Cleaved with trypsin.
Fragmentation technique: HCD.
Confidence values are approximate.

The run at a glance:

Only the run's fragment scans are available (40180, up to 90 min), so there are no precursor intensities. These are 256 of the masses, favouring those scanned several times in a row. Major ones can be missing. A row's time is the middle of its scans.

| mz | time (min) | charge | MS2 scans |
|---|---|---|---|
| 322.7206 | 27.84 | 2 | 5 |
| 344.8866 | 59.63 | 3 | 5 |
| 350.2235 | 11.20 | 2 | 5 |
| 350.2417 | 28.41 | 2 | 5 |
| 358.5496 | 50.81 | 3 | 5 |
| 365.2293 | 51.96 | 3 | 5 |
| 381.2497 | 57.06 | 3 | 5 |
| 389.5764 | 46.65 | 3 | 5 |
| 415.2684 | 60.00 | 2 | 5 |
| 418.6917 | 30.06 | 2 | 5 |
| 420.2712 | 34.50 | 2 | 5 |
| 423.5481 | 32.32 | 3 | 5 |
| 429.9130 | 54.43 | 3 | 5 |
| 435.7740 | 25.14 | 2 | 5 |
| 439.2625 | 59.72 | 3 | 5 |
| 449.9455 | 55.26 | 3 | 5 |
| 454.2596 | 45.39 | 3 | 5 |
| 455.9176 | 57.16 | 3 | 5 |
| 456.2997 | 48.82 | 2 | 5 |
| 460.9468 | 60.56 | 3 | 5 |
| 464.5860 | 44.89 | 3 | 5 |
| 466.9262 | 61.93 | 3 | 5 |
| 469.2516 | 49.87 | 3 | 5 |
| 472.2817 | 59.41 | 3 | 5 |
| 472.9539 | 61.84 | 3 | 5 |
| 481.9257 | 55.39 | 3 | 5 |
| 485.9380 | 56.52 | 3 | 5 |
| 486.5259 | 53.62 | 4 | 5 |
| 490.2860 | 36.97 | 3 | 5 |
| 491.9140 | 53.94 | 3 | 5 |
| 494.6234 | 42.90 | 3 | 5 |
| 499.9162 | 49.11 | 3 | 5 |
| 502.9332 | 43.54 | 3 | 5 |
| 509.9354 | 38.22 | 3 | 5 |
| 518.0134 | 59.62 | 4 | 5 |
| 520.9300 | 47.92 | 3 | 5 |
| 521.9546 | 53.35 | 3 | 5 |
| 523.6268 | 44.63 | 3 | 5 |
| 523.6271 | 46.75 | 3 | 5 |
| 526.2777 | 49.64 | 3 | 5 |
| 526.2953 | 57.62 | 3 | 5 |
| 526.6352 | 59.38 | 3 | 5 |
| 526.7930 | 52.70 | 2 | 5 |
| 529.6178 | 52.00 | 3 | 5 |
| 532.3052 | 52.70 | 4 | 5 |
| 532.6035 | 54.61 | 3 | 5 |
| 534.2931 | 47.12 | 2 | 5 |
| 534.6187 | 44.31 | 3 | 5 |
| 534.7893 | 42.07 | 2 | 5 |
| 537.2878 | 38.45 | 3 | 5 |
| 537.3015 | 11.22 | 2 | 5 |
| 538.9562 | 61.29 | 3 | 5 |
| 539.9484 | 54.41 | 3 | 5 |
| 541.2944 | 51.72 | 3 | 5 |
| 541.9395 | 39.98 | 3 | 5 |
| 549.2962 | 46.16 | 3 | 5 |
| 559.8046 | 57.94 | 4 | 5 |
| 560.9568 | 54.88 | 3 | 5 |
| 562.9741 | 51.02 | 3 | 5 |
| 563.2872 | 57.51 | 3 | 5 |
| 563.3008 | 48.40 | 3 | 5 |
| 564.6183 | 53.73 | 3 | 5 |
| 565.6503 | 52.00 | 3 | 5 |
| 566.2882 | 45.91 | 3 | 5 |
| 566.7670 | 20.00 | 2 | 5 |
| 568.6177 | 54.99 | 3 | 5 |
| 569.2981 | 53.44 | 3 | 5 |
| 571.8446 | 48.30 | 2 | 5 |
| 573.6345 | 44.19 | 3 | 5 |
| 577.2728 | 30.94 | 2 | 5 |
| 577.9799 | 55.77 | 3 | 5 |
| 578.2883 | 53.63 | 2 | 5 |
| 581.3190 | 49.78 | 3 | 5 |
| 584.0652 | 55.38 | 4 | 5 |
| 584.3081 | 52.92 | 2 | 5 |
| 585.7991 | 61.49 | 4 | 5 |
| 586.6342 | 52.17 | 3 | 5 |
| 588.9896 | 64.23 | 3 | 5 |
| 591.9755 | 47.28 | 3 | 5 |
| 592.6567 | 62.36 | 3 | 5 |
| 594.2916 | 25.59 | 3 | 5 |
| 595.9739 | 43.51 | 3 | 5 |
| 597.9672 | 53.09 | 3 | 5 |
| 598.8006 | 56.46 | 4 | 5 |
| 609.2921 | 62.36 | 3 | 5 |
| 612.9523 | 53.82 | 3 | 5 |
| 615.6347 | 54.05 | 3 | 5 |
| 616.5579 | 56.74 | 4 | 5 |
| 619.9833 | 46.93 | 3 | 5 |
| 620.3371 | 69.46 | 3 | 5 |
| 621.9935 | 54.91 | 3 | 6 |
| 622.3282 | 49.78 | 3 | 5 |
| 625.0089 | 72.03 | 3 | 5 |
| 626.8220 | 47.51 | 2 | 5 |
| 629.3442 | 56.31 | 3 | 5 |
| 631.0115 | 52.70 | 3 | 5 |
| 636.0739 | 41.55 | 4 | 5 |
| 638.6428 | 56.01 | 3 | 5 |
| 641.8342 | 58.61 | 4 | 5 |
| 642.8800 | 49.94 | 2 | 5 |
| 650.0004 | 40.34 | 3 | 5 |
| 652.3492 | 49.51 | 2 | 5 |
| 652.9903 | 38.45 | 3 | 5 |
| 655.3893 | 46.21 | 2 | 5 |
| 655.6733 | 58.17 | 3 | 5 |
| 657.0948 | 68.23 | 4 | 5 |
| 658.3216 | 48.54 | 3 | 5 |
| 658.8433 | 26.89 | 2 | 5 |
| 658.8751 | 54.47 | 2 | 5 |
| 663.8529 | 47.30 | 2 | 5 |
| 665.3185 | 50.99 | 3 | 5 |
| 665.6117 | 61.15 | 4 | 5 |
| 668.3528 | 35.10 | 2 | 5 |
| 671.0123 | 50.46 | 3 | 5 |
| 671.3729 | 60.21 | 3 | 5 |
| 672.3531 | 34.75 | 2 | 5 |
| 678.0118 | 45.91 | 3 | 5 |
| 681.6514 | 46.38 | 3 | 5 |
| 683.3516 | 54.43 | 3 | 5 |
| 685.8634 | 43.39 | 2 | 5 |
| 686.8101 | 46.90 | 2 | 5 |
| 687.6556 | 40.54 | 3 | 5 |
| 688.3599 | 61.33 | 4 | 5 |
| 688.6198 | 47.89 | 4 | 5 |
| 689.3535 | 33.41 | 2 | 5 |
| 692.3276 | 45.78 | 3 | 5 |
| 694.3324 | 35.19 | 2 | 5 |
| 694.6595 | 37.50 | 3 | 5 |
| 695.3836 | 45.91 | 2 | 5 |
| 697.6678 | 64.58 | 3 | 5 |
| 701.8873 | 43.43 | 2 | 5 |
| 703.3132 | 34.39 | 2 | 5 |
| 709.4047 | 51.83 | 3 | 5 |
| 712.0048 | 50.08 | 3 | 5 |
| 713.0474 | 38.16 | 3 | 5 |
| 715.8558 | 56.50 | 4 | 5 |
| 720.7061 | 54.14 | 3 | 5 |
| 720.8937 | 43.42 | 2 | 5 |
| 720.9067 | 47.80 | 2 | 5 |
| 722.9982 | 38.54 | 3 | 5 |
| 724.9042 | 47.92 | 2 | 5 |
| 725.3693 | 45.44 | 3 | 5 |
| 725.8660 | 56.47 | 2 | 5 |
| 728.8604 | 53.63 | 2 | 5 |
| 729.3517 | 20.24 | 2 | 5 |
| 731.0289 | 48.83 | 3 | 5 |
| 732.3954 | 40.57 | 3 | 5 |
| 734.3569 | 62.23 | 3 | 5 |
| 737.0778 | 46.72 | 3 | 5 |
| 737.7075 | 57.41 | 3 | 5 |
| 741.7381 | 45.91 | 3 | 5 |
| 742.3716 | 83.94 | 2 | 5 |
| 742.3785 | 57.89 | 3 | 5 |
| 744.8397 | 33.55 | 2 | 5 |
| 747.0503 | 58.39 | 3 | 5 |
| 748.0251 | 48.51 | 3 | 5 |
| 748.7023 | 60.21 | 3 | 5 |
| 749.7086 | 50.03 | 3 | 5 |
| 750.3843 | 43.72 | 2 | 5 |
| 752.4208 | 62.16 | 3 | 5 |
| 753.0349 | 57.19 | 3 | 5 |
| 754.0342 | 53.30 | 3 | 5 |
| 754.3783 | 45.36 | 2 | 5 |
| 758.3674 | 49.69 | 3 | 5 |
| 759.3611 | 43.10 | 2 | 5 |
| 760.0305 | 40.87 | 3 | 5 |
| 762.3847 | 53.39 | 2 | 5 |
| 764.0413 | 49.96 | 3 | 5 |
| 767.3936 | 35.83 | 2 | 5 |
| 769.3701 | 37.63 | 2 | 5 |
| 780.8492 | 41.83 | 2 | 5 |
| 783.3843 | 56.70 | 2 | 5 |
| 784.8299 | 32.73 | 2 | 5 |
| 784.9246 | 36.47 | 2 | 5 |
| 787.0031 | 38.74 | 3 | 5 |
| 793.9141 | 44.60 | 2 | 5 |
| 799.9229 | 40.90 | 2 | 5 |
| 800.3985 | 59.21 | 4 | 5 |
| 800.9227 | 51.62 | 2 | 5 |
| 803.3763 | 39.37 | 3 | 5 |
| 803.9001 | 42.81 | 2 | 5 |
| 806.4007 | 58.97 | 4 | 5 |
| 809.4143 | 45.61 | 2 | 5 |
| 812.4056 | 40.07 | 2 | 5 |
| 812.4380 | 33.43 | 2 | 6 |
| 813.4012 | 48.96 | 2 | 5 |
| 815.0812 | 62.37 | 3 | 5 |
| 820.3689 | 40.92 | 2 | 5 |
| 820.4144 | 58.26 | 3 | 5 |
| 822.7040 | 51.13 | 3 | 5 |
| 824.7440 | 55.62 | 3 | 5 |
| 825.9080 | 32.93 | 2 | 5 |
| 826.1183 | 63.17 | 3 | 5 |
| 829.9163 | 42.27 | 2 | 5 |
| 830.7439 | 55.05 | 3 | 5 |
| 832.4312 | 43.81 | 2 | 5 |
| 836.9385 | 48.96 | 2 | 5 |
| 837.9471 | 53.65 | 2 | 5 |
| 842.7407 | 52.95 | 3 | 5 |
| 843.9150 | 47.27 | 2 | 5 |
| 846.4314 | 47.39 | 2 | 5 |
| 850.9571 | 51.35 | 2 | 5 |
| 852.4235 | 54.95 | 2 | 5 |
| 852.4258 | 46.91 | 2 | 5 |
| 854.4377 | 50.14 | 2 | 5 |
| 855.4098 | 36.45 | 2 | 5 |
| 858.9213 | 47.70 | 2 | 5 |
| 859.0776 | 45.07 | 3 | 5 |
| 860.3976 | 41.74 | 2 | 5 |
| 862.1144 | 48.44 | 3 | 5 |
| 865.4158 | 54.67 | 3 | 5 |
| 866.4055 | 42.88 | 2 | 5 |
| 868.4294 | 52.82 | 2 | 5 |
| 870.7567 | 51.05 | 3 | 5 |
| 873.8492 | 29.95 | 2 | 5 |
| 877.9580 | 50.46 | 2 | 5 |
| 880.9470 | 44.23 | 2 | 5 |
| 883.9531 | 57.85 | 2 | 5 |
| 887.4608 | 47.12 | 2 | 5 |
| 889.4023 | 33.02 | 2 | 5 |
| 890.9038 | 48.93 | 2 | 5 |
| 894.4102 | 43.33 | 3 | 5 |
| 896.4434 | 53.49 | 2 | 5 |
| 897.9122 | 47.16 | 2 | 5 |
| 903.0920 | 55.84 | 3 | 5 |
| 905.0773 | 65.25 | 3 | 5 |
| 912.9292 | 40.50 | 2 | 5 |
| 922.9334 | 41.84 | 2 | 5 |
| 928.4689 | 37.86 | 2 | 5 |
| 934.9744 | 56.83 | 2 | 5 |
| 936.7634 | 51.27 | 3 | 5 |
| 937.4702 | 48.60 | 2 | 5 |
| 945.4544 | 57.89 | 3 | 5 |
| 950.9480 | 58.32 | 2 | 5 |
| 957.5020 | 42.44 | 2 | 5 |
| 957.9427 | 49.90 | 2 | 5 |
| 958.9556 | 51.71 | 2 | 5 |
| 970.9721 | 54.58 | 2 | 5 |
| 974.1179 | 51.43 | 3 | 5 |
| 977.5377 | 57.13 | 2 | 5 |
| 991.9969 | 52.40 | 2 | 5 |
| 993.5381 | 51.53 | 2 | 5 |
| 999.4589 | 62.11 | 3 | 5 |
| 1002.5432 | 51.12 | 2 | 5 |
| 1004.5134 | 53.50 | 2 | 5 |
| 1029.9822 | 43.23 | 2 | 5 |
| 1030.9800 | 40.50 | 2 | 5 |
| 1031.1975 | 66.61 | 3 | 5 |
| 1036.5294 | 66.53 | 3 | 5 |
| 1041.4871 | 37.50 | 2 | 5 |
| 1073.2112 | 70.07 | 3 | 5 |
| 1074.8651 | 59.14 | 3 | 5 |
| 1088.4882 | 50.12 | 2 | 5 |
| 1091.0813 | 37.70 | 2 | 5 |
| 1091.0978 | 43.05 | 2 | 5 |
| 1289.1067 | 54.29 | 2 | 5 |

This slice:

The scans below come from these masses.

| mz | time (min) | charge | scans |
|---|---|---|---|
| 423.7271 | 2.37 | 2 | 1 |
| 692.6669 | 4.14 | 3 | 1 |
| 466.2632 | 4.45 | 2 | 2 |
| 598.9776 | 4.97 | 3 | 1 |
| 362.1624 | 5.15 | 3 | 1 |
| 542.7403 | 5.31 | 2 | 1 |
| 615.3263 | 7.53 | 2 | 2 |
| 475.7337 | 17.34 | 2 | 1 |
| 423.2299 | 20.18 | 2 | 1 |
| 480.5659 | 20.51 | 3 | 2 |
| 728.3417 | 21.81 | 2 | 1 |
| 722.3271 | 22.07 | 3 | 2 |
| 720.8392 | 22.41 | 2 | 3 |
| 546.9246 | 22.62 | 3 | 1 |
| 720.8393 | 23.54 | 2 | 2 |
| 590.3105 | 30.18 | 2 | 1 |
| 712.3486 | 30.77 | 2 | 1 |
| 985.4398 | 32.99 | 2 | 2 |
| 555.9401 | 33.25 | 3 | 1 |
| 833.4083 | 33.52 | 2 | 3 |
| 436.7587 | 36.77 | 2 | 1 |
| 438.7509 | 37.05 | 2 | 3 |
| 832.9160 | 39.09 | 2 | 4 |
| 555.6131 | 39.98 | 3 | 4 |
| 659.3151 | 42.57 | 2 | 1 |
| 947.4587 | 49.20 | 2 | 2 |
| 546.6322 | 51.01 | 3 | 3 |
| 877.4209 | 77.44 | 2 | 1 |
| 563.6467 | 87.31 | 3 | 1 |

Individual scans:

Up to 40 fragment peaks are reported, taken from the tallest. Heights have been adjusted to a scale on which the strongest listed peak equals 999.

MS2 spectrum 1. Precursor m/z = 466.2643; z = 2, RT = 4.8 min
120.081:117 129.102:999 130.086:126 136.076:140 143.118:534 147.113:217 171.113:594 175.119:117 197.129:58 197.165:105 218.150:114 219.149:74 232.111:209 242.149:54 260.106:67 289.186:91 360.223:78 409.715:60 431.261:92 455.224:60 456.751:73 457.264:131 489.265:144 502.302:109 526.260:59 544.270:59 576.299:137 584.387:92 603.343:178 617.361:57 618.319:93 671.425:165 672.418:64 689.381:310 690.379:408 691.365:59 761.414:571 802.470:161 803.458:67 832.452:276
First choice: VAASTAAAAAK, 99%
Marked peaks: 129.102 [y1-H2O] | 130.086 [y1-NH3] | 143.118 [a2] | 147.113 [y1] | 171.113 [b2] | 218.150 [y2] | 242.149 [b3] | 289.186 [y3] | 360.223 [y4] | 431.261 [y5] | 457.264 [p-H2O(2+)] | 502.302 [y6] | 603.343 [y7] | 690.379 [y8] | 761.414 [y9] | 832.452 [y10]
Further peaks fit a co-eluting peptide: KIISPTGSK (2+), giving 489.265 [y5] | 576.299 [y6] | 689.381 [y7] | 802.470 [y8]

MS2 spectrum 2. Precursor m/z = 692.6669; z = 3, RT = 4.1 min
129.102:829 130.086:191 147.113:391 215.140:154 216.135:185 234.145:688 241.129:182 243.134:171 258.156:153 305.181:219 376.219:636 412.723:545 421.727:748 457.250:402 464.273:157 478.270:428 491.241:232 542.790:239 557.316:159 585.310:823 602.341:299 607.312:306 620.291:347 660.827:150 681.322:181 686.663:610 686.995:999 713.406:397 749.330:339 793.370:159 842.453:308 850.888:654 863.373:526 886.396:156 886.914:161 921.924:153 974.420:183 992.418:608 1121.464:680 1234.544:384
First choice: TRAQQKELEENEEDAASK, 99%
Marked peaks: 129.102 [y1-H2O] | 130.086 [y1-NH3] | 147.113 [y1] | 215.140 [EL-CO internal] | 216.135 [y2-H2O] | 234.145 [y2] | 241.129 [b2-NH3] | 243.134 [EL internal] | 258.156 [b2] | 305.181 [y3] | 376.219 [y4] | 412.723 [b7-H2O(2+)] | 421.727 [b7(2+)] | 457.250 [b4] | 478.270 [b8(2+)] | 491.241 [y5] | 542.790 [b9(2+)] | 557.316 [a5] | 585.310 [b5] | 607.312 [b10(2+)] | 620.291 [y6] | 686.663 [p-H2O(3+)] | 686.995 [p-NH3(3+)] | 713.406 [b6] | 749.330 [y7] | 793.370 [b13(2+)] | 842.453 [b7] | 850.888 [b14(2+)] | 863.373 [y8] | 921.924 [b16(2+)] | 992.418 [y9] | 1121.464 [y10] | 1234.544 [y11]

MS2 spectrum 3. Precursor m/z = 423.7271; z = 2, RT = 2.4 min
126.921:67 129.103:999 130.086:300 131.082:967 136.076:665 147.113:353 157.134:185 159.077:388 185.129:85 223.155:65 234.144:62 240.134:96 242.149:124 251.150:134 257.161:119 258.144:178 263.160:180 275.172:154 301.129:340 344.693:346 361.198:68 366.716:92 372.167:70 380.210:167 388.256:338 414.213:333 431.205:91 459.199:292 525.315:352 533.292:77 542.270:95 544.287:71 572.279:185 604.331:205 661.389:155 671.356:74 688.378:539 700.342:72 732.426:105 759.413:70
First choice: SAYHIQK, 99%
Marked peaks: 129.103 [y1-H2O] | 130.086 [y1-NH3] | 131.082 [a2] | 136.076 [immonium Y] | 147.113 [y1] | 159.077 [b2] | 223.155 [HI-CO internal] | 242.149 [IQ internal] | 251.150 [HI internal] | 257.161 [y2-H2O] | 258.144 [y2-NH3] | 263.160 [y4(2+)] | 275.172 [y2] | 301.129 [YH internal] | 344.693 [y5(2+)] | 372.167 [AYH internal] | 380.210 [y6(2+)] | 388.256 [y3] | 414.213 [YHI internal] | 431.205 [a4] | 459.199 [b4] | 525.315 [y4] | 542.270 [YHIQ internal] | 544.287 [a5] | 572.279 [b5] | 671.356 [y5-NH3] | 688.378 [y5] | 700.342 [b6] | 759.413 [y6]

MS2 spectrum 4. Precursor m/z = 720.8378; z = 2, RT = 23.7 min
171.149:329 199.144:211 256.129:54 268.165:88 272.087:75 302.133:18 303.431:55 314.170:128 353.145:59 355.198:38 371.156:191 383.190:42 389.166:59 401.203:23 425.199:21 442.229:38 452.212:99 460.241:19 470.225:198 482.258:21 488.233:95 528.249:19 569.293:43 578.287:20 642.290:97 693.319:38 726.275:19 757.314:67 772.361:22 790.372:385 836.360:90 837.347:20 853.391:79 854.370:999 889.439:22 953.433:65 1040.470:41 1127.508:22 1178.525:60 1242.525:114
First choice: VVDSSVPN(deam)NM(ox)FSK, 95%; else VVDSSVPNN(deam)M(ox)FSK, 5%
Same sequence; the site is what is uncertain.
Marked peaks under the best match: 171.149 [a2] | 199.144 [b2] | 302.133 [VDS internal] | 314.170 [b3] | 383.190 [b4-H2O] | 389.166 [VDSS internal] | 401.203 [b4] | 460.241 [a5] | 470.225 [b5-H2O] | 488.233 [b5] | 528.249 [y4] | 569.293 [b6-H2O] | 642.290 [y5] | 693.319 [y6-CH4SO] | 757.314 [y6] | 790.372 [y7-CH4SO] | 836.360 [y7-H2O] | 837.347 [y7-NH3] | 854.370 [y7] | 889.439 [y8-CH4SO] | 953.433 [y8] | 1040.470 [y9] | 1127.508 [y10] | 1178.525 [y11-CH4SO] | 1242.525 [y11]

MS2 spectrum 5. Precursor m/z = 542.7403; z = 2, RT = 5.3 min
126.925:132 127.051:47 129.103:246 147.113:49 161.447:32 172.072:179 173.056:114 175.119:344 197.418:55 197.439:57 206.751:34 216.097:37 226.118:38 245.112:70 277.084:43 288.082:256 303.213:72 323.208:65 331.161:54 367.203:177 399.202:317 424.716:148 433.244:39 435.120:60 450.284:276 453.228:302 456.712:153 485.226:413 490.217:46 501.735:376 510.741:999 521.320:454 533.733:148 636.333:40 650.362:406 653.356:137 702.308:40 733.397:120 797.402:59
First choice: DGDM(ox)EAFKR, 99%
Marked peaks: 173.056 [b2] | 175.119 [y1] | 277.084 [M(ox)E internal] | 288.082 [b3] | 303.213 [y2] | 367.203 [y6-CH4SO(2+)] | 399.202 [y6(2+)] | 424.716 [y7-CH4SO(2+)] | 435.120 [b4] | 450.284 [y3] | 453.228 [y8-CH4SO(2+)] | 456.712 [y7(2+)] | 485.226 [y8(2+)] | 510.741 [p-CH4SO(2+)] | 521.320 [y4] | 533.733 [p-H2O(2+)] | 650.362 [y5] | 733.397 [y6-CH4SO] | 797.402 [y6]

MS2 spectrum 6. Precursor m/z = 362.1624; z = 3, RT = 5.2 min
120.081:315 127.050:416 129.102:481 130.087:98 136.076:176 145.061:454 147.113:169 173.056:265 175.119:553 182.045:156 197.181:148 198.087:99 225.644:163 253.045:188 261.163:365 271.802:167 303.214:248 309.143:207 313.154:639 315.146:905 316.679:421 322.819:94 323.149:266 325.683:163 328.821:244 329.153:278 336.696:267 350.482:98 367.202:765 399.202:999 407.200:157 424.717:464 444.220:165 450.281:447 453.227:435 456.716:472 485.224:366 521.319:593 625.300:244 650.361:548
The same neutral mass as scan 5, at another charge and at about the same time. Shared peaks include scan 5's y1, y2, y3, y4, y5, y6(2+), y7(2+) and y8(2+).
First choice: DGDM(ox)EAFKR, 99%
Marked peaks: 120.081 [immonium F] | 145.061 [a2] | 173.056 [b2] | 175.119 [y1] | 225.644 [y3(2+)] | 261.163 [y4(2+)] | 303.214 [y2] | 316.679 [y5-H2O(2+)] | 325.683 [y5(2+)] | 367.202 [y6-CH4SO(2+)] | 399.202 [y6(2+)] | 424.717 [y7-CH4SO(2+)] | 450.281 [y3] | 453.227 [y8-CH4SO(2+)] | 456.716 [y7(2+)] | 485.224 [y8(2+)] | 521.319 [y4] | 650.361 [y5]

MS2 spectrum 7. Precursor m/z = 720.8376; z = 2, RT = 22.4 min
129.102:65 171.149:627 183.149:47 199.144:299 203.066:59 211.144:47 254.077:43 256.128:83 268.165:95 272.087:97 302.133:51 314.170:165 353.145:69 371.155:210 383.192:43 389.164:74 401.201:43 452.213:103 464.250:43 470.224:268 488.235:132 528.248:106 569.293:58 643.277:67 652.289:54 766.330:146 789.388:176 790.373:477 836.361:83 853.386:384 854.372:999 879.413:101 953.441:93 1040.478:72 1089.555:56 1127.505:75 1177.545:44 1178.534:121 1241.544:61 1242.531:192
The same precursor as scan 4. A modification may sit on another residue here, which would move the fragments between the two sites. Recurring here: that scan's b4, b5, y4, y7, y8, y9, y10 and y11.
First choice: VVDSSVPNN(deam)M(ox)FSK, 90%; else VVDSSVPN(deam)NM(ox)FSK, 5%
Same sequence; the site is what is uncertain.
Marked peaks under the best match: 129.102 [y1-H2O] | 171.149 [a2] | 199.144 [b2] | 203.066 [DS internal] | 302.133 [VDS internal] | 314.170 [b3] | 383.192 [b4-H2O] | 389.164 [VDSS internal] | 401.201 [b4] | 464.250 [y4-CH4SO] | 470.224 [b5-H2O] | 488.235 [b5] | 528.248 [y4] | 569.293 [b6-H2O] | 643.277 [y5] | 790.373 [y7-CH4SO] | 836.361 [y7-H2O] | 854.372 [y7] | 953.441 [y8] | 1040.478 [y9] | 1127.505 [y10] | 1178.534 [y11-CH4SO] | 1242.531 [y11]

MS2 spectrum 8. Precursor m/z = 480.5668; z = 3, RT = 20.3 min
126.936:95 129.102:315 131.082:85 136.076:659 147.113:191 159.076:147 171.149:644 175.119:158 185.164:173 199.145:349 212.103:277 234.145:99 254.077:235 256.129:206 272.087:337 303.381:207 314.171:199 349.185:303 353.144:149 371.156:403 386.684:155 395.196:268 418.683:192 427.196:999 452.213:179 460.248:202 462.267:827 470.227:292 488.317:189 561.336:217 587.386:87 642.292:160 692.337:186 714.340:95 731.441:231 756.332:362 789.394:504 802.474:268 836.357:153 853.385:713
Compared with scan 7, this peptide measures about 0.98 Da lighter. The peaks in common include scan 7's b2 and b3. Shifted by that mass: scan 7's y5 to 642.292, y7 to 853.385.
First choice: VVDSSVPNNM(ox)FSK, 99%
Marked peaks: 129.102 [y1-H2O] | 147.113 [y1] | 171.149 [a2] | 199.145 [b2] | 234.145 [y2] | 314.171 [b3] | 395.196 [y7-CH4SO(2+)] | 418.683 [y7-NH3(2+)] | 427.196 [y7(2+)] | 470.227 [b5-H2O] | 642.292 [y5] | 692.337 [y6-CH4SO] | 756.332 [y6] | 789.394 [y7-CH4SO] | 836.357 [y7-NH3] | 853.385 [y7]
Further peaks fit a co-eluting peptide: ASAGSVLISR (2+), giving 159.076 [b2] | 175.119 [y1] | 488.317 [y4] | 587.386 [y5] | 731.441 [y7] | 802.474 [y8]

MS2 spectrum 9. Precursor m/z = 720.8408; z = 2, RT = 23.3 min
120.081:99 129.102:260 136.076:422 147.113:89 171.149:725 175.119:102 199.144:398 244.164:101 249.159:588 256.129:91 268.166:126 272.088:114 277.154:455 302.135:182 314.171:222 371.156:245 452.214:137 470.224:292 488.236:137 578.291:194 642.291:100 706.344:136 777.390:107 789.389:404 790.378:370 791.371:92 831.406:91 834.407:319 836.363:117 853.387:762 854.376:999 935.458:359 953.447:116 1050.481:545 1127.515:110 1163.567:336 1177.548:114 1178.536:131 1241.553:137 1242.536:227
The same precursor as scan 4 and at about the same time. The peaks in common include scan 4's b2, b3, b5, y5, y7, y8, y10 and y11.
First choice: VVDSSVPN(deam)NM(ox)FSK, 90%; else VVDSSVPNN(deam)M(ox)FSK, 5%
Same sequence; the site is what is uncertain.
Marked peaks under the best match: 120.081 [immonium F] | 129.102 [y1-H2O] | 147.113 [y1] | 171.149 [a2] | 199.144 [b2] | 302.135 [VDS internal] | 314.171 [b3] | 470.224 [b5-H2O] | 488.236 [b5] | 578.291 [y5-CH4SO] | 642.291 [y5] | 790.378 [y7-CH4SO] | 836.363 [y7-H2O] | 854.376 [y7] | 953.447 [y8] | 1127.515 [y10] | 1178.536 [y11-CH4SO] | 1242.536 [y11]

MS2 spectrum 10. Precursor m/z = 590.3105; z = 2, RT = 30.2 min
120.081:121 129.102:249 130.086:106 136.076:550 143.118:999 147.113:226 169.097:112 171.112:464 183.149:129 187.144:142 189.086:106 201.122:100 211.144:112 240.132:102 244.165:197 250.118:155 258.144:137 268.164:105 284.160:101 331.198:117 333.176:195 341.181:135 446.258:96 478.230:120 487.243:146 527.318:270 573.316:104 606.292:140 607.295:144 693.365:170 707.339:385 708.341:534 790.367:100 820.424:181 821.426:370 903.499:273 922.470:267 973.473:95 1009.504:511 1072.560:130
First choice: GLSTLTC(cam)IGEK with an M+1 precursor, 99%
Marked peaks: 129.102 [y1-H2O] | 130.086 [y1-NH3] | 143.118 [a2] | 147.113 [y1] | 171.112 [b2] | 240.132 [b3-H2O] | 258.144 [b3] | 333.176 [y3] | 341.181 [b4-H2O] | 446.258 [y4] | 573.316 [b6] | 606.292 [y5] | 607.295 [y5 isotope] | 707.339 [y6] | 708.341 [y6 isotope] | 820.424 [y7] | 821.426 [y7 isotope]

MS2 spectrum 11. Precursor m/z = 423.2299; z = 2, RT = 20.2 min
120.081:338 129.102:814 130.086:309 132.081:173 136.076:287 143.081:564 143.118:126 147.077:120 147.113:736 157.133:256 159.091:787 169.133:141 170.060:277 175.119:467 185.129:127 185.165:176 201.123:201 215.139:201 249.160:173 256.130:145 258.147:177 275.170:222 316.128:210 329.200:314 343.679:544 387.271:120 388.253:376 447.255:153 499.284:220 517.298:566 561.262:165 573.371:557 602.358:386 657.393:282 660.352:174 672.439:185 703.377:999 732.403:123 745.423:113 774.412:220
First choice: AAWELQK, 80%; else AAWEQIK, 20%
More than one sequence is compatible with the scan.
Marked peaks under the best match: 129.102 [y1-H2O] | 130.086 [y1-NH3] | 143.081 [b2] | 147.113 [y1] | 159.091 [immonium W] | 258.147 [y2-NH3] | 275.170 [y2] | 316.128 [WE internal] | 343.679 [y5-NH3(2+)] | 388.253 [y3] | 499.284 [y4-H2O] | 517.298 [y4] | 703.377 [y5] | 774.412 [y6]

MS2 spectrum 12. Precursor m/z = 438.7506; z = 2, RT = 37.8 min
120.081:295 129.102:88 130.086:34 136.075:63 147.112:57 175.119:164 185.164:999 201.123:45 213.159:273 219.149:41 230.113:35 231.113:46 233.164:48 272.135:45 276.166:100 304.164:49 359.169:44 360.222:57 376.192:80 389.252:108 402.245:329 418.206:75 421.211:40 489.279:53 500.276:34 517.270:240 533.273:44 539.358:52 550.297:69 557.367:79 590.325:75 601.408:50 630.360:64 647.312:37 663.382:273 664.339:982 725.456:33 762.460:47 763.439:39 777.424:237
First choice: VLFDLNR, 98%
Marked peaks: 120.081 [immonium F] | 175.119 [y1] | 185.164 [a2] | 213.159 [b2] | 272.135 [y2-NH3] | 402.245 [y3] | 517.270 [y4] | 647.312 [y5-NH3] | 664.339 [y5] | 777.424 [y6]

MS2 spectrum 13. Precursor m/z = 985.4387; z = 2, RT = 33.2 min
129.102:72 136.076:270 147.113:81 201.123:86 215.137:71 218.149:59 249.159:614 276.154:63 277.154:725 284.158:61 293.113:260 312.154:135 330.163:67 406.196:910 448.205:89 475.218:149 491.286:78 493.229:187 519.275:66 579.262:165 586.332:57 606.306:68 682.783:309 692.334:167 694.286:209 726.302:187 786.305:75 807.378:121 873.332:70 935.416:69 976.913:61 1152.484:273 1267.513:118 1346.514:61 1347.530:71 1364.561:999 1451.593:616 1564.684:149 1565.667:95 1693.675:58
First choice: IYEISPDGC(cam)QIDSSEEK, 99%
Marked peaks: 129.102 [y1-H2O] | 136.076 [immonium Y] | 147.113 [y1] | 201.123 [IS internal] | 249.159 [a2] | 276.154 [y2] | 277.154 [b2] | 293.113 [YE internal] | 312.154 [EIS-H2O internal] | 330.163 [EIS internal] | 406.196 [b3] | 491.286 [a4] | 493.229 [YEIS internal] | 519.275 [b4] | 579.262 [y5] | 606.306 [b5] | 682.783 [y12(2+)] | 694.286 [y6] | 726.302 [y13(2+)] | 807.378 [y7] | 935.416 [y8] | 976.913 [p-NH3(2+)] | 1152.484 [y10] | 1267.513 [y11] | 1347.530 [y12-NH3] | 1364.561 [y12] | 1451.593 [y13] | 1564.684 [y14] | 1565.667 [b14]

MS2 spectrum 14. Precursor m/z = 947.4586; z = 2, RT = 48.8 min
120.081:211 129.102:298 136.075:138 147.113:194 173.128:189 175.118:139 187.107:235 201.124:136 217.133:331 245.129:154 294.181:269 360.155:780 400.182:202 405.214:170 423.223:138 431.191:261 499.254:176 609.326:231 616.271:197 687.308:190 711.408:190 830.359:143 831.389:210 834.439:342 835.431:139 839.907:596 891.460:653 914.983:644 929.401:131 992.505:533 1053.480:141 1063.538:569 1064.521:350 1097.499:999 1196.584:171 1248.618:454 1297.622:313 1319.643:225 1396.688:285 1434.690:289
First choice: unidentified

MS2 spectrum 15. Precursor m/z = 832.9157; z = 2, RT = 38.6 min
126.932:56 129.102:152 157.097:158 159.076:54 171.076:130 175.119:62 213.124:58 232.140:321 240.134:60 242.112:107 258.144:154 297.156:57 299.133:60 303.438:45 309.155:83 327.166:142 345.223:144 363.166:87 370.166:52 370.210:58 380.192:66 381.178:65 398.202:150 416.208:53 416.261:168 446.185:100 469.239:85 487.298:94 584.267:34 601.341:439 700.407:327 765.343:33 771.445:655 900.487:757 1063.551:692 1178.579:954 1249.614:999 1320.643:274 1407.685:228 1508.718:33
First choice: GVTSAADYEAVNAALGR, 50%; else GVTSAADYEAVNAAIGR, 50%
The I/L forms fit the peaks equally well.
Marked peaks under the best match: 129.102 [a2] | 157.097 [b2] | 159.076 [SA internal] | 175.119 [y1] | 232.140 [y2] | 240.134 [b3-H2O] | 258.144 [b3] | 327.166 [b4-H2O] | 345.223 [y3] | 370.210 [NAAL internal] | 398.202 [b5-H2O] | 416.208 [b5] | 416.261 [y4] | 469.239 [b6-H2O] | 487.298 [y5] | 584.267 [b7-H2O] | 601.341 [y6] | 700.407 [y7] | 765.343 [b8] | 771.445 [y8] | 900.487 [y9] | 1063.551 [y10] | 1178.579 [y11] | 1249.614 [y12] | 1320.643 [y13] | 1407.685 [y14] | 1508.718 [y15]

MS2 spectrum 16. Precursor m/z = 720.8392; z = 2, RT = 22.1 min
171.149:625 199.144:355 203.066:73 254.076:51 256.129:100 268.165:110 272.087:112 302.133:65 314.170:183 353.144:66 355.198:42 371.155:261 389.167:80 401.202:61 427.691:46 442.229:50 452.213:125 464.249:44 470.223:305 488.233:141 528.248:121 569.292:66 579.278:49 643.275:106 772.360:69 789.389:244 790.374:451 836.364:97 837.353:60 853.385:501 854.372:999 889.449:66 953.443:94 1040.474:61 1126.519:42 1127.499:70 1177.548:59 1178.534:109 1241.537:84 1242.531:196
Same precursor as scan 4, but 2 min earlier. A modification may sit on another residue here, which would move the fragments between the two sites. Shared peaks include that scan's b4, b5, y4, y7, y8, y9, y10 and y11.
First choice: VVDSSVPNN(deam)M(ox)FSK, 95%
Marked peaks: 171.149 [a2] | 199.144 [b2] | 203.066 [DS internal] | 302.133 [VDS internal] | 314.170 [b3] | 389.167 [VDSS internal] | 401.202 [b4] | 427.691 [y7(2+)] | 464.249 [y4-CH4SO] | 470.223 [b5-H2O] | 488.233 [b5] | 528.248 [y4] | 569.292 [b6-H2O] | 579.278 [y5-CH4SO] | 643.275 [y5] | 790.374 [y7-CH4SO] | 836.364 [y7-H2O] | 837.353 [y7-NH3] | 854.372 [y7] | 953.443 [y8] | 1040.474 [y9] | 1127.499 [y10] | 1178.534 [y11-CH4SO] | 1242.531 [y11]

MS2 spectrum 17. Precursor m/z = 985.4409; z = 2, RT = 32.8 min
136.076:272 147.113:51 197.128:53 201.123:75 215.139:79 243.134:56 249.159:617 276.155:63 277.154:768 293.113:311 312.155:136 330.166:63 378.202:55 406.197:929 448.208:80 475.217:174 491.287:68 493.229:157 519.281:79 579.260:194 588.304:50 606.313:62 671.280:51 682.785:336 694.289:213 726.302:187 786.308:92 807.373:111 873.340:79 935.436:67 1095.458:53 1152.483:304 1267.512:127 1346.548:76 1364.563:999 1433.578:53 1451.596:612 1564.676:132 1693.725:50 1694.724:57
Same precursor as scan 13 and at about the same time. Recurring here: that scan's y8, y10, y11, y12, y12(2+), y13, y13(2+) and y14.
First choice: IYEISPDGC(cam)QIDSSEEK, 99%
Marked peaks: 136.076 [immonium Y] | 147.113 [y1] | 201.123 [IS internal] | 215.139 [EI-CO internal] | 243.134 [EI internal] | 249.159 [a2] | 276.155 [y2] | 277.154 [b2] | 293.113 [YE internal] | 312.155 [EIS-H2O internal] | 330.166 [EIS internal] | 378.202 [a3] | 406.197 [b3] | 491.287 [a4] | 493.229 [YEIS internal] | 519.281 [b4] | 579.260 [y5] | 588.304 [b5-H2O] | 606.313 [b5] | 671.280 [PDGC(cam)QI internal] | 682.785 [y12(2+)] | 694.289 [y6] | 726.302 [y13(2+)] | 807.373 [y7] | 935.436 [y8] | 1095.458 [y9] | 1152.483 [y10] | 1267.512 [y11] | 1346.548 [y12-H2O] | 1364.563 [y12] | 1433.578 [y13-H2O] | 1451.596 [y13] | 1564.676 [y14] | 1693.725 [y15] | 1694.724 [b15]

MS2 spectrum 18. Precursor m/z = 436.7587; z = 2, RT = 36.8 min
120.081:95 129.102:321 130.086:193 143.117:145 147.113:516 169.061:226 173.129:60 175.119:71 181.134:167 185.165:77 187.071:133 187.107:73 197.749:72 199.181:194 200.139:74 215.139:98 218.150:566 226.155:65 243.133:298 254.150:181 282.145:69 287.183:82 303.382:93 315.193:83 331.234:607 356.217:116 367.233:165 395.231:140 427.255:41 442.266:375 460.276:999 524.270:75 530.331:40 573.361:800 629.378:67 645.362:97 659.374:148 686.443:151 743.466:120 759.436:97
First choice: EGLLELAK, 99%
Marked peaks: 129.102 [y1-H2O] | 130.086 [y1-NH3] | 147.113 [y1] | 169.061 [b2-H2O] | 187.071 [b2] | 200.139 [y2-H2O] | 215.139 [LE-CO internal] | 218.150 [y2] | 243.133 [LE internal] | 282.145 [b3-H2O] | 287.183 [y5(2+)] | 331.234 [y3] | 356.217 [LLE internal] | 395.231 [b4-H2O] | 427.255 [LELA internal] | 442.266 [y4-H2O] | 460.276 [y4] | 524.270 [b5-H2O] | 573.361 [y5] | 686.443 [y6] | 743.466 [y7]

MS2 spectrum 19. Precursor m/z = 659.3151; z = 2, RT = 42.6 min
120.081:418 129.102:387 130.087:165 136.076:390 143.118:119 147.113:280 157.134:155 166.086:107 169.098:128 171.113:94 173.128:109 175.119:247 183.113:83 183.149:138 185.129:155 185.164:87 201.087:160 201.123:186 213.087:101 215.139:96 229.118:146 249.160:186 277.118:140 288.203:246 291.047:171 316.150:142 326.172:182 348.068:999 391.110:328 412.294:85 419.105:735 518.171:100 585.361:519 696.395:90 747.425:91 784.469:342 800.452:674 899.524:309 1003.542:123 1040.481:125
First choice: C(pyrocam)M(ox)GAVSQPDLIK, 90%
Marked peaks: 129.102 [y1-H2O] | 130.087 [y1-NH3] | 143.118 [AV-CO internal] | 147.113 [y1] | 171.113 [AV internal] | 201.123 [DL-CO internal] | 213.087 [PD internal] | 229.118 [DL internal] | 291.047 [b2] | 326.172 [PDL internal] | 348.068 [b3] | 391.110 [a4] | 419.105 [b4] | 518.171 [b5] | 585.361 [y5] | 696.395 [y6-NH3] | 800.452 [y7] | 899.524 [y8]

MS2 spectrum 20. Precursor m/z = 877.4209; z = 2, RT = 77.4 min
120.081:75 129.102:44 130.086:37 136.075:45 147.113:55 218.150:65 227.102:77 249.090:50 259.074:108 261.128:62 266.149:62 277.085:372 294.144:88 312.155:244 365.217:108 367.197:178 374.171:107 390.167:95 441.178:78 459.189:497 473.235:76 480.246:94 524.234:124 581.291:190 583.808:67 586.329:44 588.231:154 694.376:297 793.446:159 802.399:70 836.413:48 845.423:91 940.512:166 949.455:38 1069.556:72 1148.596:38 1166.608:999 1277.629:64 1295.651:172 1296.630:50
First choice: (pyro)-QSLM(ox)EPEFVLTDFAK, 99%
Marked peaks: 120.081 [immonium F] | 129.102 [y1-H2O] | 130.086 [y1-NH3] | 147.113 [y1] | 218.150 [y2] | 227.102 [EP internal] | 249.090 [M(ox)E-CO internal] | 259.074 [M(ox)E-H2O internal] | 261.128 [LM(ox) internal] | 277.085 [M(ox)E internal] | 294.144 [b3-H2O] | 312.155 [b3] | 365.217 [y3] | 374.171 [PEF internal] | 390.167 [LM(ox)E internal] | 441.178 [b4-H2O] | 459.189 [b4] | 473.235 [PEFV internal] | 480.246 [y4] | 524.234 [b5-CH4SO] | 581.291 [y5] | 583.808 [y10(2+)] | 588.231 [b5] | 694.376 [y6] | 793.446 [y7] | 845.423 [p-CH4SO(2+)] | 940.512 [y8] | 1069.556 [y9] | 1148.596 [y10-H2O] | 1166.608 [y10] | 1277.629 [y11-H2O] | 1295.651 [y11]

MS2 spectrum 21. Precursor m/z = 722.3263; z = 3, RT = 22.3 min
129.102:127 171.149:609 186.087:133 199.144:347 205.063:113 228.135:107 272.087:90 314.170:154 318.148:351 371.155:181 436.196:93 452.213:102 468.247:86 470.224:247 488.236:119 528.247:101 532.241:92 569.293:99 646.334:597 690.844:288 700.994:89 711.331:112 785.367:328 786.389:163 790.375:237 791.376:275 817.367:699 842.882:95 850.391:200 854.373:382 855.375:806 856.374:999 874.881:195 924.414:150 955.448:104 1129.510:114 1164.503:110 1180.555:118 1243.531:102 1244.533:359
First choice: LGM(ox)VDPDEKDAQGM(ox)PLTC(cam)R, 90%
Marked peaks: 318.148 [b3] | 436.196 [y3] | 468.247 [b5-CH4SO] | 470.224 [PDEK internal] | 532.241 [b5] | 646.334 [y5] | 700.994 [p-CH4SO(3+)] | 711.331 [y12(2+)] | 785.367 [y14-CH4SO(2+)] | 786.389 [y7-CH4SO] | 817.367 [y14(2+)] | 842.882 [y15-CH4SO(2+)] | 850.391 [y7] | 874.881 [y15(2+)] | 924.414 [y16(2+)] | 1164.503 [y10]

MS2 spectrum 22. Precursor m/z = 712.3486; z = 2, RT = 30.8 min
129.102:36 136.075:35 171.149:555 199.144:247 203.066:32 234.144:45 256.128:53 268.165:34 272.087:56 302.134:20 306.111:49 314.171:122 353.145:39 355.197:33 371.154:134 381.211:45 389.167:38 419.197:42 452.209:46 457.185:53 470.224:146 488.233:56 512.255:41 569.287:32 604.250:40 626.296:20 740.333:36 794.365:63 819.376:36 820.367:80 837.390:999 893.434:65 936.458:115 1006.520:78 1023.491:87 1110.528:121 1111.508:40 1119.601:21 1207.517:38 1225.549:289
Compared with scan 8, this peptide measures about 16.00 Da lighter. The peaks in common include that scan's b2, b3 and y2. Moved by the same mass, divided by the ion's charge: that scan's y5 to 626.296, y6 to 740.333, y7 to 837.390, y7(2+) to 419.197.
First choice: VVDSSVPNNMFSK, 99%
Marked peaks: 129.102 [y1-H2O] | 171.149 [a2] | 199.144 [b2] | 203.066 [DS internal] | 234.144 [y2] | 302.134 [VDS internal] | 314.171 [b3] | 381.211 [y3] | 389.167 [VDSS internal] | 419.197 [y7(2+)] | 457.185 [PNNM internal] | 470.224 [b5-H2O] | 488.233 [b5] | 512.255 [y4] | 569.287 [b6-H2O] | 604.250 [PNNMF internal] | 626.296 [y5] | 740.333 [y6] | 819.376 [y7-H2O] | 820.367 [y7-NH3] | 837.390 [y7] | 936.458 [y8] | 1023.491 [y9] | 1110.528 [y10] | 1225.549 [y11]
Further peaks fit a co-eluting peptide: TGM(ox)ILVC(cam)GEITSK (2+), giving 306.111 [b3] | 794.365 [y7] | 893.434 [y8] | 1006.520 [y9] | 1119.601 [y10]

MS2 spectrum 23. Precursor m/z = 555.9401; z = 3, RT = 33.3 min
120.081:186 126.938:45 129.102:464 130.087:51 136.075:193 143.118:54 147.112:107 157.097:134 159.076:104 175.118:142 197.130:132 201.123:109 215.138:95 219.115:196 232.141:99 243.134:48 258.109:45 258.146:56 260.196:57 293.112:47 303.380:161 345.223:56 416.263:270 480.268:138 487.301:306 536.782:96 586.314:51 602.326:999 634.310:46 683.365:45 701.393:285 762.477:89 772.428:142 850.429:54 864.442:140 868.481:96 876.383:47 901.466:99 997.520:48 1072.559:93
First choice: GVTSAADYEAVN(deam)AALGR, 50%; else GVTSAADYEAVN(deam)AAIGR, 50%
The I/L forms fit the peaks equally well.
Marked peaks under the best match: 129.102 [a2] | 136.075 [immonium Y] | 157.097 [b2] | 159.076 [SA internal] | 175.118 [y1] | 201.123 [VT internal] | 232.141 [y2] | 258.109 [AAD internal] | 258.146 [b3] | 293.112 [YE internal] | 345.223 [y3] | 416.263 [y4] | 487.301 [y5] | 602.326 [y6] | 701.393 [y7] | 772.428 [y8] | 876.383 [b9-H2O] | 901.466 [y9]

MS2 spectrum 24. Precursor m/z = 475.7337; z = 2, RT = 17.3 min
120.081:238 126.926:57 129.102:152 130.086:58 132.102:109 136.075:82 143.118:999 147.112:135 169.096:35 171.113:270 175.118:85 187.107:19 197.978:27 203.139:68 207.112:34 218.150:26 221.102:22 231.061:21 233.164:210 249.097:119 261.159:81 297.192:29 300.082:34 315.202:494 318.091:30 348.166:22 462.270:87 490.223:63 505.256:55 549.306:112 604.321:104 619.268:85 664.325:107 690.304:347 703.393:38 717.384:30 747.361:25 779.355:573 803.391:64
First choice: AVDDSFPAK with an M+1 precursor, 90%
Marked peaks: 120.081 [immonium F] | 129.102 [y1-H2O] | 130.086 [y1-NH3] | 143.118 [a2] | 147.112 [y1] | 169.096 [PA internal] | 171.113 [b2] | 218.150 [y2] | 231.061 [DD internal] | 297.192 [y3-H2O] | 300.082 [DDS-H2O internal] | 315.202 [y3] | 318.091 [DDS internal] | 462.270 [y4] | 549.306 [y5] | 664.325 [y6] | 779.355 [y7]

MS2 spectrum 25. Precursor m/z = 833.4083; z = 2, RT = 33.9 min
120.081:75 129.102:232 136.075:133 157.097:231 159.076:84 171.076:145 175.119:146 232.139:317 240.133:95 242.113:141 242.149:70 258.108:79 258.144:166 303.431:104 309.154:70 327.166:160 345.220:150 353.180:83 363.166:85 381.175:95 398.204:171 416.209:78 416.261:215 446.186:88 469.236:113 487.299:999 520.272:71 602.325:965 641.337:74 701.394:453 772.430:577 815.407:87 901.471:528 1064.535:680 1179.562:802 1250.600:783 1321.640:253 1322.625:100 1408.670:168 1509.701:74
First choice: GVTSAADYEAVN(deam)AALGR, 50%; else GVTSAADYEAVN(deam)AAIGR, 50%
The I/L forms fit the peaks equally well.
Marked peaks under the best match: 129.102 [a2] | 136.075 [immonium Y] | 157.097 [b2] | 159.076 [SA internal] | 175.119 [y1] | 232.139 [y2] | 240.133 [b3-H2O] | 242.149 [ALG internal] | 258.108 [AAD internal] | 258.144 [b3] | 327.166 [b4-H2O] | 345.220 [y3] | 398.204 [b5-H2O] | 416.209 [b5] | 416.261 [y4] | 469.236 [b6-H2O] | 487.299 [y5] | 602.325 [y6] | 701.394 [y7] | 772.430 [y8] | 901.471 [y9] | 1064.535 [y10] | 1179.562 [y11] | 1250.600 [y12] | 1321.640 [y13] | 1408.670 [y14]

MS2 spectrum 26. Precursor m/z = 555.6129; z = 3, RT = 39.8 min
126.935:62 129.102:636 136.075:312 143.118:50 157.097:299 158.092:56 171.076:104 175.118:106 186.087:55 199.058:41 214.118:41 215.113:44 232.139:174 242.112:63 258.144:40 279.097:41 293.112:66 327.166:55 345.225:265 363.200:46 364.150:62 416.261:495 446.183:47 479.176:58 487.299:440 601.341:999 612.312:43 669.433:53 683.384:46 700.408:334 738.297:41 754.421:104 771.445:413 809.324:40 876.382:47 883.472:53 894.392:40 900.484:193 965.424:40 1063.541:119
First choice: GVTSAADYEAVNAALGR, 50%; else GVTSAADYEAVNAAIGR, 50%
The I/L forms fit the peaks equally well.
Marked peaks under the best match: 129.102 [a2] | 136.075 [immonium Y] | 157.097 [b2] | 158.092 [y1-NH3] | 175.118 [y1] | 186.087 [NA internal] | 214.118 [VN internal] | 215.113 [y2-NH3] | 232.139 [y2] | 258.144 [b3] | 279.097 [DY internal] | 293.112 [YE internal] | 327.166 [b4-H2O] | 345.225 [y3] | 364.150 [YEA internal] | 416.261 [y4] | 479.176 [ADYE internal] | 487.299 [y5] | 601.341 [y6] | 683.384 [y7-NH3] | 700.408 [y7] | 754.421 [y8-NH3] | 771.445 [y8] | 876.382 [b9-H2O] | 883.472 [y9-NH3] | 894.392 [b9] | 900.484 [y9] | 965.424 [b10] | 1063.541 [y10]

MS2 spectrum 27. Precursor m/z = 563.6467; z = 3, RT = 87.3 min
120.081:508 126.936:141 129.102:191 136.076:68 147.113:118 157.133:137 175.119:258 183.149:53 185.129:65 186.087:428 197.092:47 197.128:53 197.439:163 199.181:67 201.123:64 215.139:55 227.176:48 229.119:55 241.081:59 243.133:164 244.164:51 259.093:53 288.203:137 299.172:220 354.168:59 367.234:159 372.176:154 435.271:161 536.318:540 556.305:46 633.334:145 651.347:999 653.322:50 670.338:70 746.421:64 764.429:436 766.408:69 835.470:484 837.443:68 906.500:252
First choice: ANLIEELAALDTFLR, 99%
Marked peaks: 120.081 [immonium F] | 157.133 [LA-CO internal] | 175.119 [y1] | 185.129 [LA internal] | 186.087 [b2] | 199.181 [LI-CO internal] | 201.123 [LD-CO internal] | 215.139 [IE-CO internal] | 227.176 [LI internal] | 229.119 [LD internal] | 241.081 [EE-H2O internal] | 243.133 [IE internal] | 259.093 [EE internal] | 288.203 [y2] | 299.172 [b3] | 354.168 [IEE-H2O internal] | 372.176 [IEE internal] | 435.271 [y3] | 536.318 [y4] | 633.334 [y5-H2O] | 651.347 [y5] | 670.338 [b6] | 746.421 [y6-H2O] | 764.429 [y6] | 835.470 [y7] | 837.443 [b8-NH3] | 906.500 [y8]

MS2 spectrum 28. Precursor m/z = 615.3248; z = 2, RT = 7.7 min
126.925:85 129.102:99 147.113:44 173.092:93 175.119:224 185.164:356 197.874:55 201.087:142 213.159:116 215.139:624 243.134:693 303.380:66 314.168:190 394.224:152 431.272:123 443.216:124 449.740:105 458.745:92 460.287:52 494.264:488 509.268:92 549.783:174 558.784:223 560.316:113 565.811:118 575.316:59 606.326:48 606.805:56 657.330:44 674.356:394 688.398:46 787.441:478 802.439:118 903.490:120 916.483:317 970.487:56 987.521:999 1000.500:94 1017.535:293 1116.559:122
First choice: LEAELNEQKR, 90%
Marked peaks: 173.092 [EA-CO internal] | 175.119 [y1] | 201.087 [EA internal] | 215.139 [a2] | 243.134 [b2] | 314.168 [b3] | 394.224 [y6(2+)] | 431.272 [y3] | 443.216 [b4] | 449.740 [y7-H2O(2+)] | 458.745 [y7(2+)] | 494.264 [y8(2+)] | 549.783 [y9-H2O(2+)] | 558.784 [y9(2+)] | 560.316 [y4] | 606.326 [p-H2O(2+)] | 657.330 [y5-NH3] | 674.356 [y5] | 787.441 [y6] | 916.483 [y7] | 970.487 [y8-NH3] | 987.521 [y8] | 1116.559 [y9]

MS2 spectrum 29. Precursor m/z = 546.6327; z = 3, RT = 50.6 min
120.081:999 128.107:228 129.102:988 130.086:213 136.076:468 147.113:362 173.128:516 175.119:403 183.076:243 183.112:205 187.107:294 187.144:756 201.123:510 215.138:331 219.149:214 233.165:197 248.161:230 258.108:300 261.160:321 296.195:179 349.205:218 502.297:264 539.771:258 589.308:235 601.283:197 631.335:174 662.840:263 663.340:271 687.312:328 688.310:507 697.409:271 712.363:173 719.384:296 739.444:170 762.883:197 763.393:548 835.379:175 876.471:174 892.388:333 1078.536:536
First choice: VTLFVSDISGNKETK, 99%
Marked peaks: 120.081 [immonium F] | 129.102 [y1-H2O] | 130.086 [y1-NH3] | 147.113 [y1] | 173.128 [a2] | 183.112 [b2-H2O] | 187.107 [VS internal] | 187.144 [TL-CO internal] | 201.123 [b2] | 215.138 [TL internal] | 233.165 [LF-CO internal] | 248.161 [y2] | 261.160 [LF internal] | 296.195 [b3-H2O] | 539.771 [y10(2+)] | 589.308 [y11(2+)] | 662.840 [y12(2+)] | 663.340 [y12(2+) isotope] | 719.384 [y13(2+)] | 763.393 [y7] | 876.471 [y8] | 1078.536 [y10]

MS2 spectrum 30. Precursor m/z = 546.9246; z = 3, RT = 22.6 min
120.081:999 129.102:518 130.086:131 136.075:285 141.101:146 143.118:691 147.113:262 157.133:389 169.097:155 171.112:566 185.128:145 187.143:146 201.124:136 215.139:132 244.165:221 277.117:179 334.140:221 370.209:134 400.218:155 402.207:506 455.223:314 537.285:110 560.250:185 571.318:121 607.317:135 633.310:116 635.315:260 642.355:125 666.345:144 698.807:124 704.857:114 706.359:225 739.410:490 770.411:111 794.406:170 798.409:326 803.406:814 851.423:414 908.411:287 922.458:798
First choice: ITNAC(cam)FEPANQM(ox)VK, 99%
Marked peaks: 120.081 [immonium F] | 129.102 [y1-H2O] | 130.086 [y1-NH3] | 147.113 [y1] | 187.143 [a2] | 215.139 [b2] | 370.209 [y7-CH4SO(2+)] | 400.218 [b4] | 402.207 [y7(2+)] | 560.250 [b5] | 571.318 [y5-CH4SO] | 635.315 [y5] | 642.355 [y6-CH4SO] | 706.359 [y6] | 739.410 [y7-CH4SO] | 803.406 [y7]

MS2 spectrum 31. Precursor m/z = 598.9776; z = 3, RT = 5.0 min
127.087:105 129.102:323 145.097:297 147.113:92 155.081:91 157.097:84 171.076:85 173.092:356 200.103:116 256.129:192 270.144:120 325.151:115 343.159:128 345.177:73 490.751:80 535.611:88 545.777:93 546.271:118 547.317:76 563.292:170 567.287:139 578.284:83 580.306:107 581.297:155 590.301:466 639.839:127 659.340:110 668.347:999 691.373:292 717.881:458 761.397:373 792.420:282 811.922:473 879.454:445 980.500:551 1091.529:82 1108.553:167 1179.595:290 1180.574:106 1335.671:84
First choice: ATTSVGVAQTSTGSGQSKK, 99%
Marked peaks: 129.102 [y1-H2O] | 145.097 [a2] | 147.113 [y1] | 155.081 [b2-H2O] | 157.097 [VG internal] | 173.092 [b2] | 200.103 [AQ internal] | 256.129 [b3-H2O] | 343.159 [b4-H2O] | 345.177 [TSVG internal] | 490.751 [y10(2+)] | 545.777 [y11-H2O(2+)] | 546.271 [y11-NH3(2+)] | 547.317 [y5] | 581.297 [y12-H2O(2+)] | 590.301 [y12(2+)] | 639.839 [y13(2+)] | 659.340 [y14-H2O(2+)] | 668.347 [y14(2+)] | 691.373 [y7] | 717.881 [y15(2+)] | 761.397 [y16(2+)] | 792.420 [y8] | 811.922 [y17(2+)] | 879.454 [y9] | 980.500 [y10] | 1091.529 [y11-NH3] | 1108.553 [y11] | 1179.595 [y12]

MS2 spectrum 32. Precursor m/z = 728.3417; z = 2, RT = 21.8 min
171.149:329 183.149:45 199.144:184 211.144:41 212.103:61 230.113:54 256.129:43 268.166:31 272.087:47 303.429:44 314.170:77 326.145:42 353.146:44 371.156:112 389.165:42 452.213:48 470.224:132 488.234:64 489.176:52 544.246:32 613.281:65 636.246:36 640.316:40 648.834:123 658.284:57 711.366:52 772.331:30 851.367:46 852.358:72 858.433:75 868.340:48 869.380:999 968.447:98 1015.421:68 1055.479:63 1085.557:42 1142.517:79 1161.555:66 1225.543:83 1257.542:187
Against scan 22, the neutral mass is about 31.99 Da heavier. Shared peaks include that scan's b2, b3 and b5. Shifted by that mass: scan 22's y4 to 544.246, y5 to 658.284, y6 to 772.331, y7 to 869.380, y8 to 968.447.
First choice: VVDSSVPNNM(diox)FSK, 85%
Marked peaks: 171.149 [a2] | 199.144 [b2] | 212.103 [PN internal] | 314.170 [b3] | 326.145 [PNN internal] | 389.165 [VDSS internal] | 470.224 [b5-H2O] | 488.234 [b5] | 489.176 [PNNM(diox) internal] | 544.246 [y4] | 636.246 [PNNM(diox)F internal] | 658.284 [y5] | 772.331 [y6] | 851.367 [y7-H2O] | 852.358 [y7-NH3] | 869.380 [y7] | 968.447 [y8] | 1055.479 [y9] | 1142.517 [y10] | 1257.542 [y11]

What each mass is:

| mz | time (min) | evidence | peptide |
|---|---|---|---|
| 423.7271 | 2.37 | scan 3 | SAYHIQK |
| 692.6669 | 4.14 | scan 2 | TRAQQKELEENEEDAASK |
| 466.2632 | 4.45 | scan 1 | VAASTAAAAAK |
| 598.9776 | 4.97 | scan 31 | ATTSVGVAQTSTGSGQSKK |
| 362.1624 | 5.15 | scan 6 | DGDM(ox)EAFKR |
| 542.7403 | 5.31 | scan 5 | DGDM(ox)EAFKR |
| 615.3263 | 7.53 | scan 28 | LEAELNEQKR |
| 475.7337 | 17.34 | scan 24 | AVDDSFPAK with an M+1 precursor |
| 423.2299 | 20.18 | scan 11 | AAWELQK (uncertain) |
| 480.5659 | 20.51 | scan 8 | VVDSSVPNNM(ox)FSK |
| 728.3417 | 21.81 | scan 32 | VVDSSVPNNM(diox)FSK |
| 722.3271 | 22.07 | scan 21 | LGM(ox)VDPDEKDAQGM(ox)PLTC(cam)R |
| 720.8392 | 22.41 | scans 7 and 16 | VVDSSVPNN(deam)M(ox)FSK |
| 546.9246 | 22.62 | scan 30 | ITNAC(cam)FEPANQM(ox)VK |
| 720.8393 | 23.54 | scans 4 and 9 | VVDSSVPN(deam)NM(ox)FSK (site uncertain) |
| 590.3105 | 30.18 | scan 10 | GLSTLTC(cam)IGEK with an M+1 precursor |
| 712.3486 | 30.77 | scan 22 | VVDSSVPNNMFSK |
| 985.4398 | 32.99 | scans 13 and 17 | IYEISPDGC(cam)QIDSSEEK |
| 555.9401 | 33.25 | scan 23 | GVTSAADYEAVN(deam)AALGR (I or L uncertain) |
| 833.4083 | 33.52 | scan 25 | GVTSAADYEAVN(deam)AALGR (I or L uncertain) |
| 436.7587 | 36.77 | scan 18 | EGLLELAK |
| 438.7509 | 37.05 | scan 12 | VLFDLNR |
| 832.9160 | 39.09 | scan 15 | GVTSAADYEAVNAALGR (I or L uncertain) |
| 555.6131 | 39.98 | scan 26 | GVTSAADYEAVNAALGR (I or L uncertain) |
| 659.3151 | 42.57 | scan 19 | C(pyrocam)M(ox)GAVSQPDLIK |
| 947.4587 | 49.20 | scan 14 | no label |
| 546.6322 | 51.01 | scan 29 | VTLFVSDISGNKETK |
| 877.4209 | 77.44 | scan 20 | (pyro)-QSLM(ox)EPEFVLTDFAK |
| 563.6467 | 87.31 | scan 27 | ANLIEELAALDTFLR |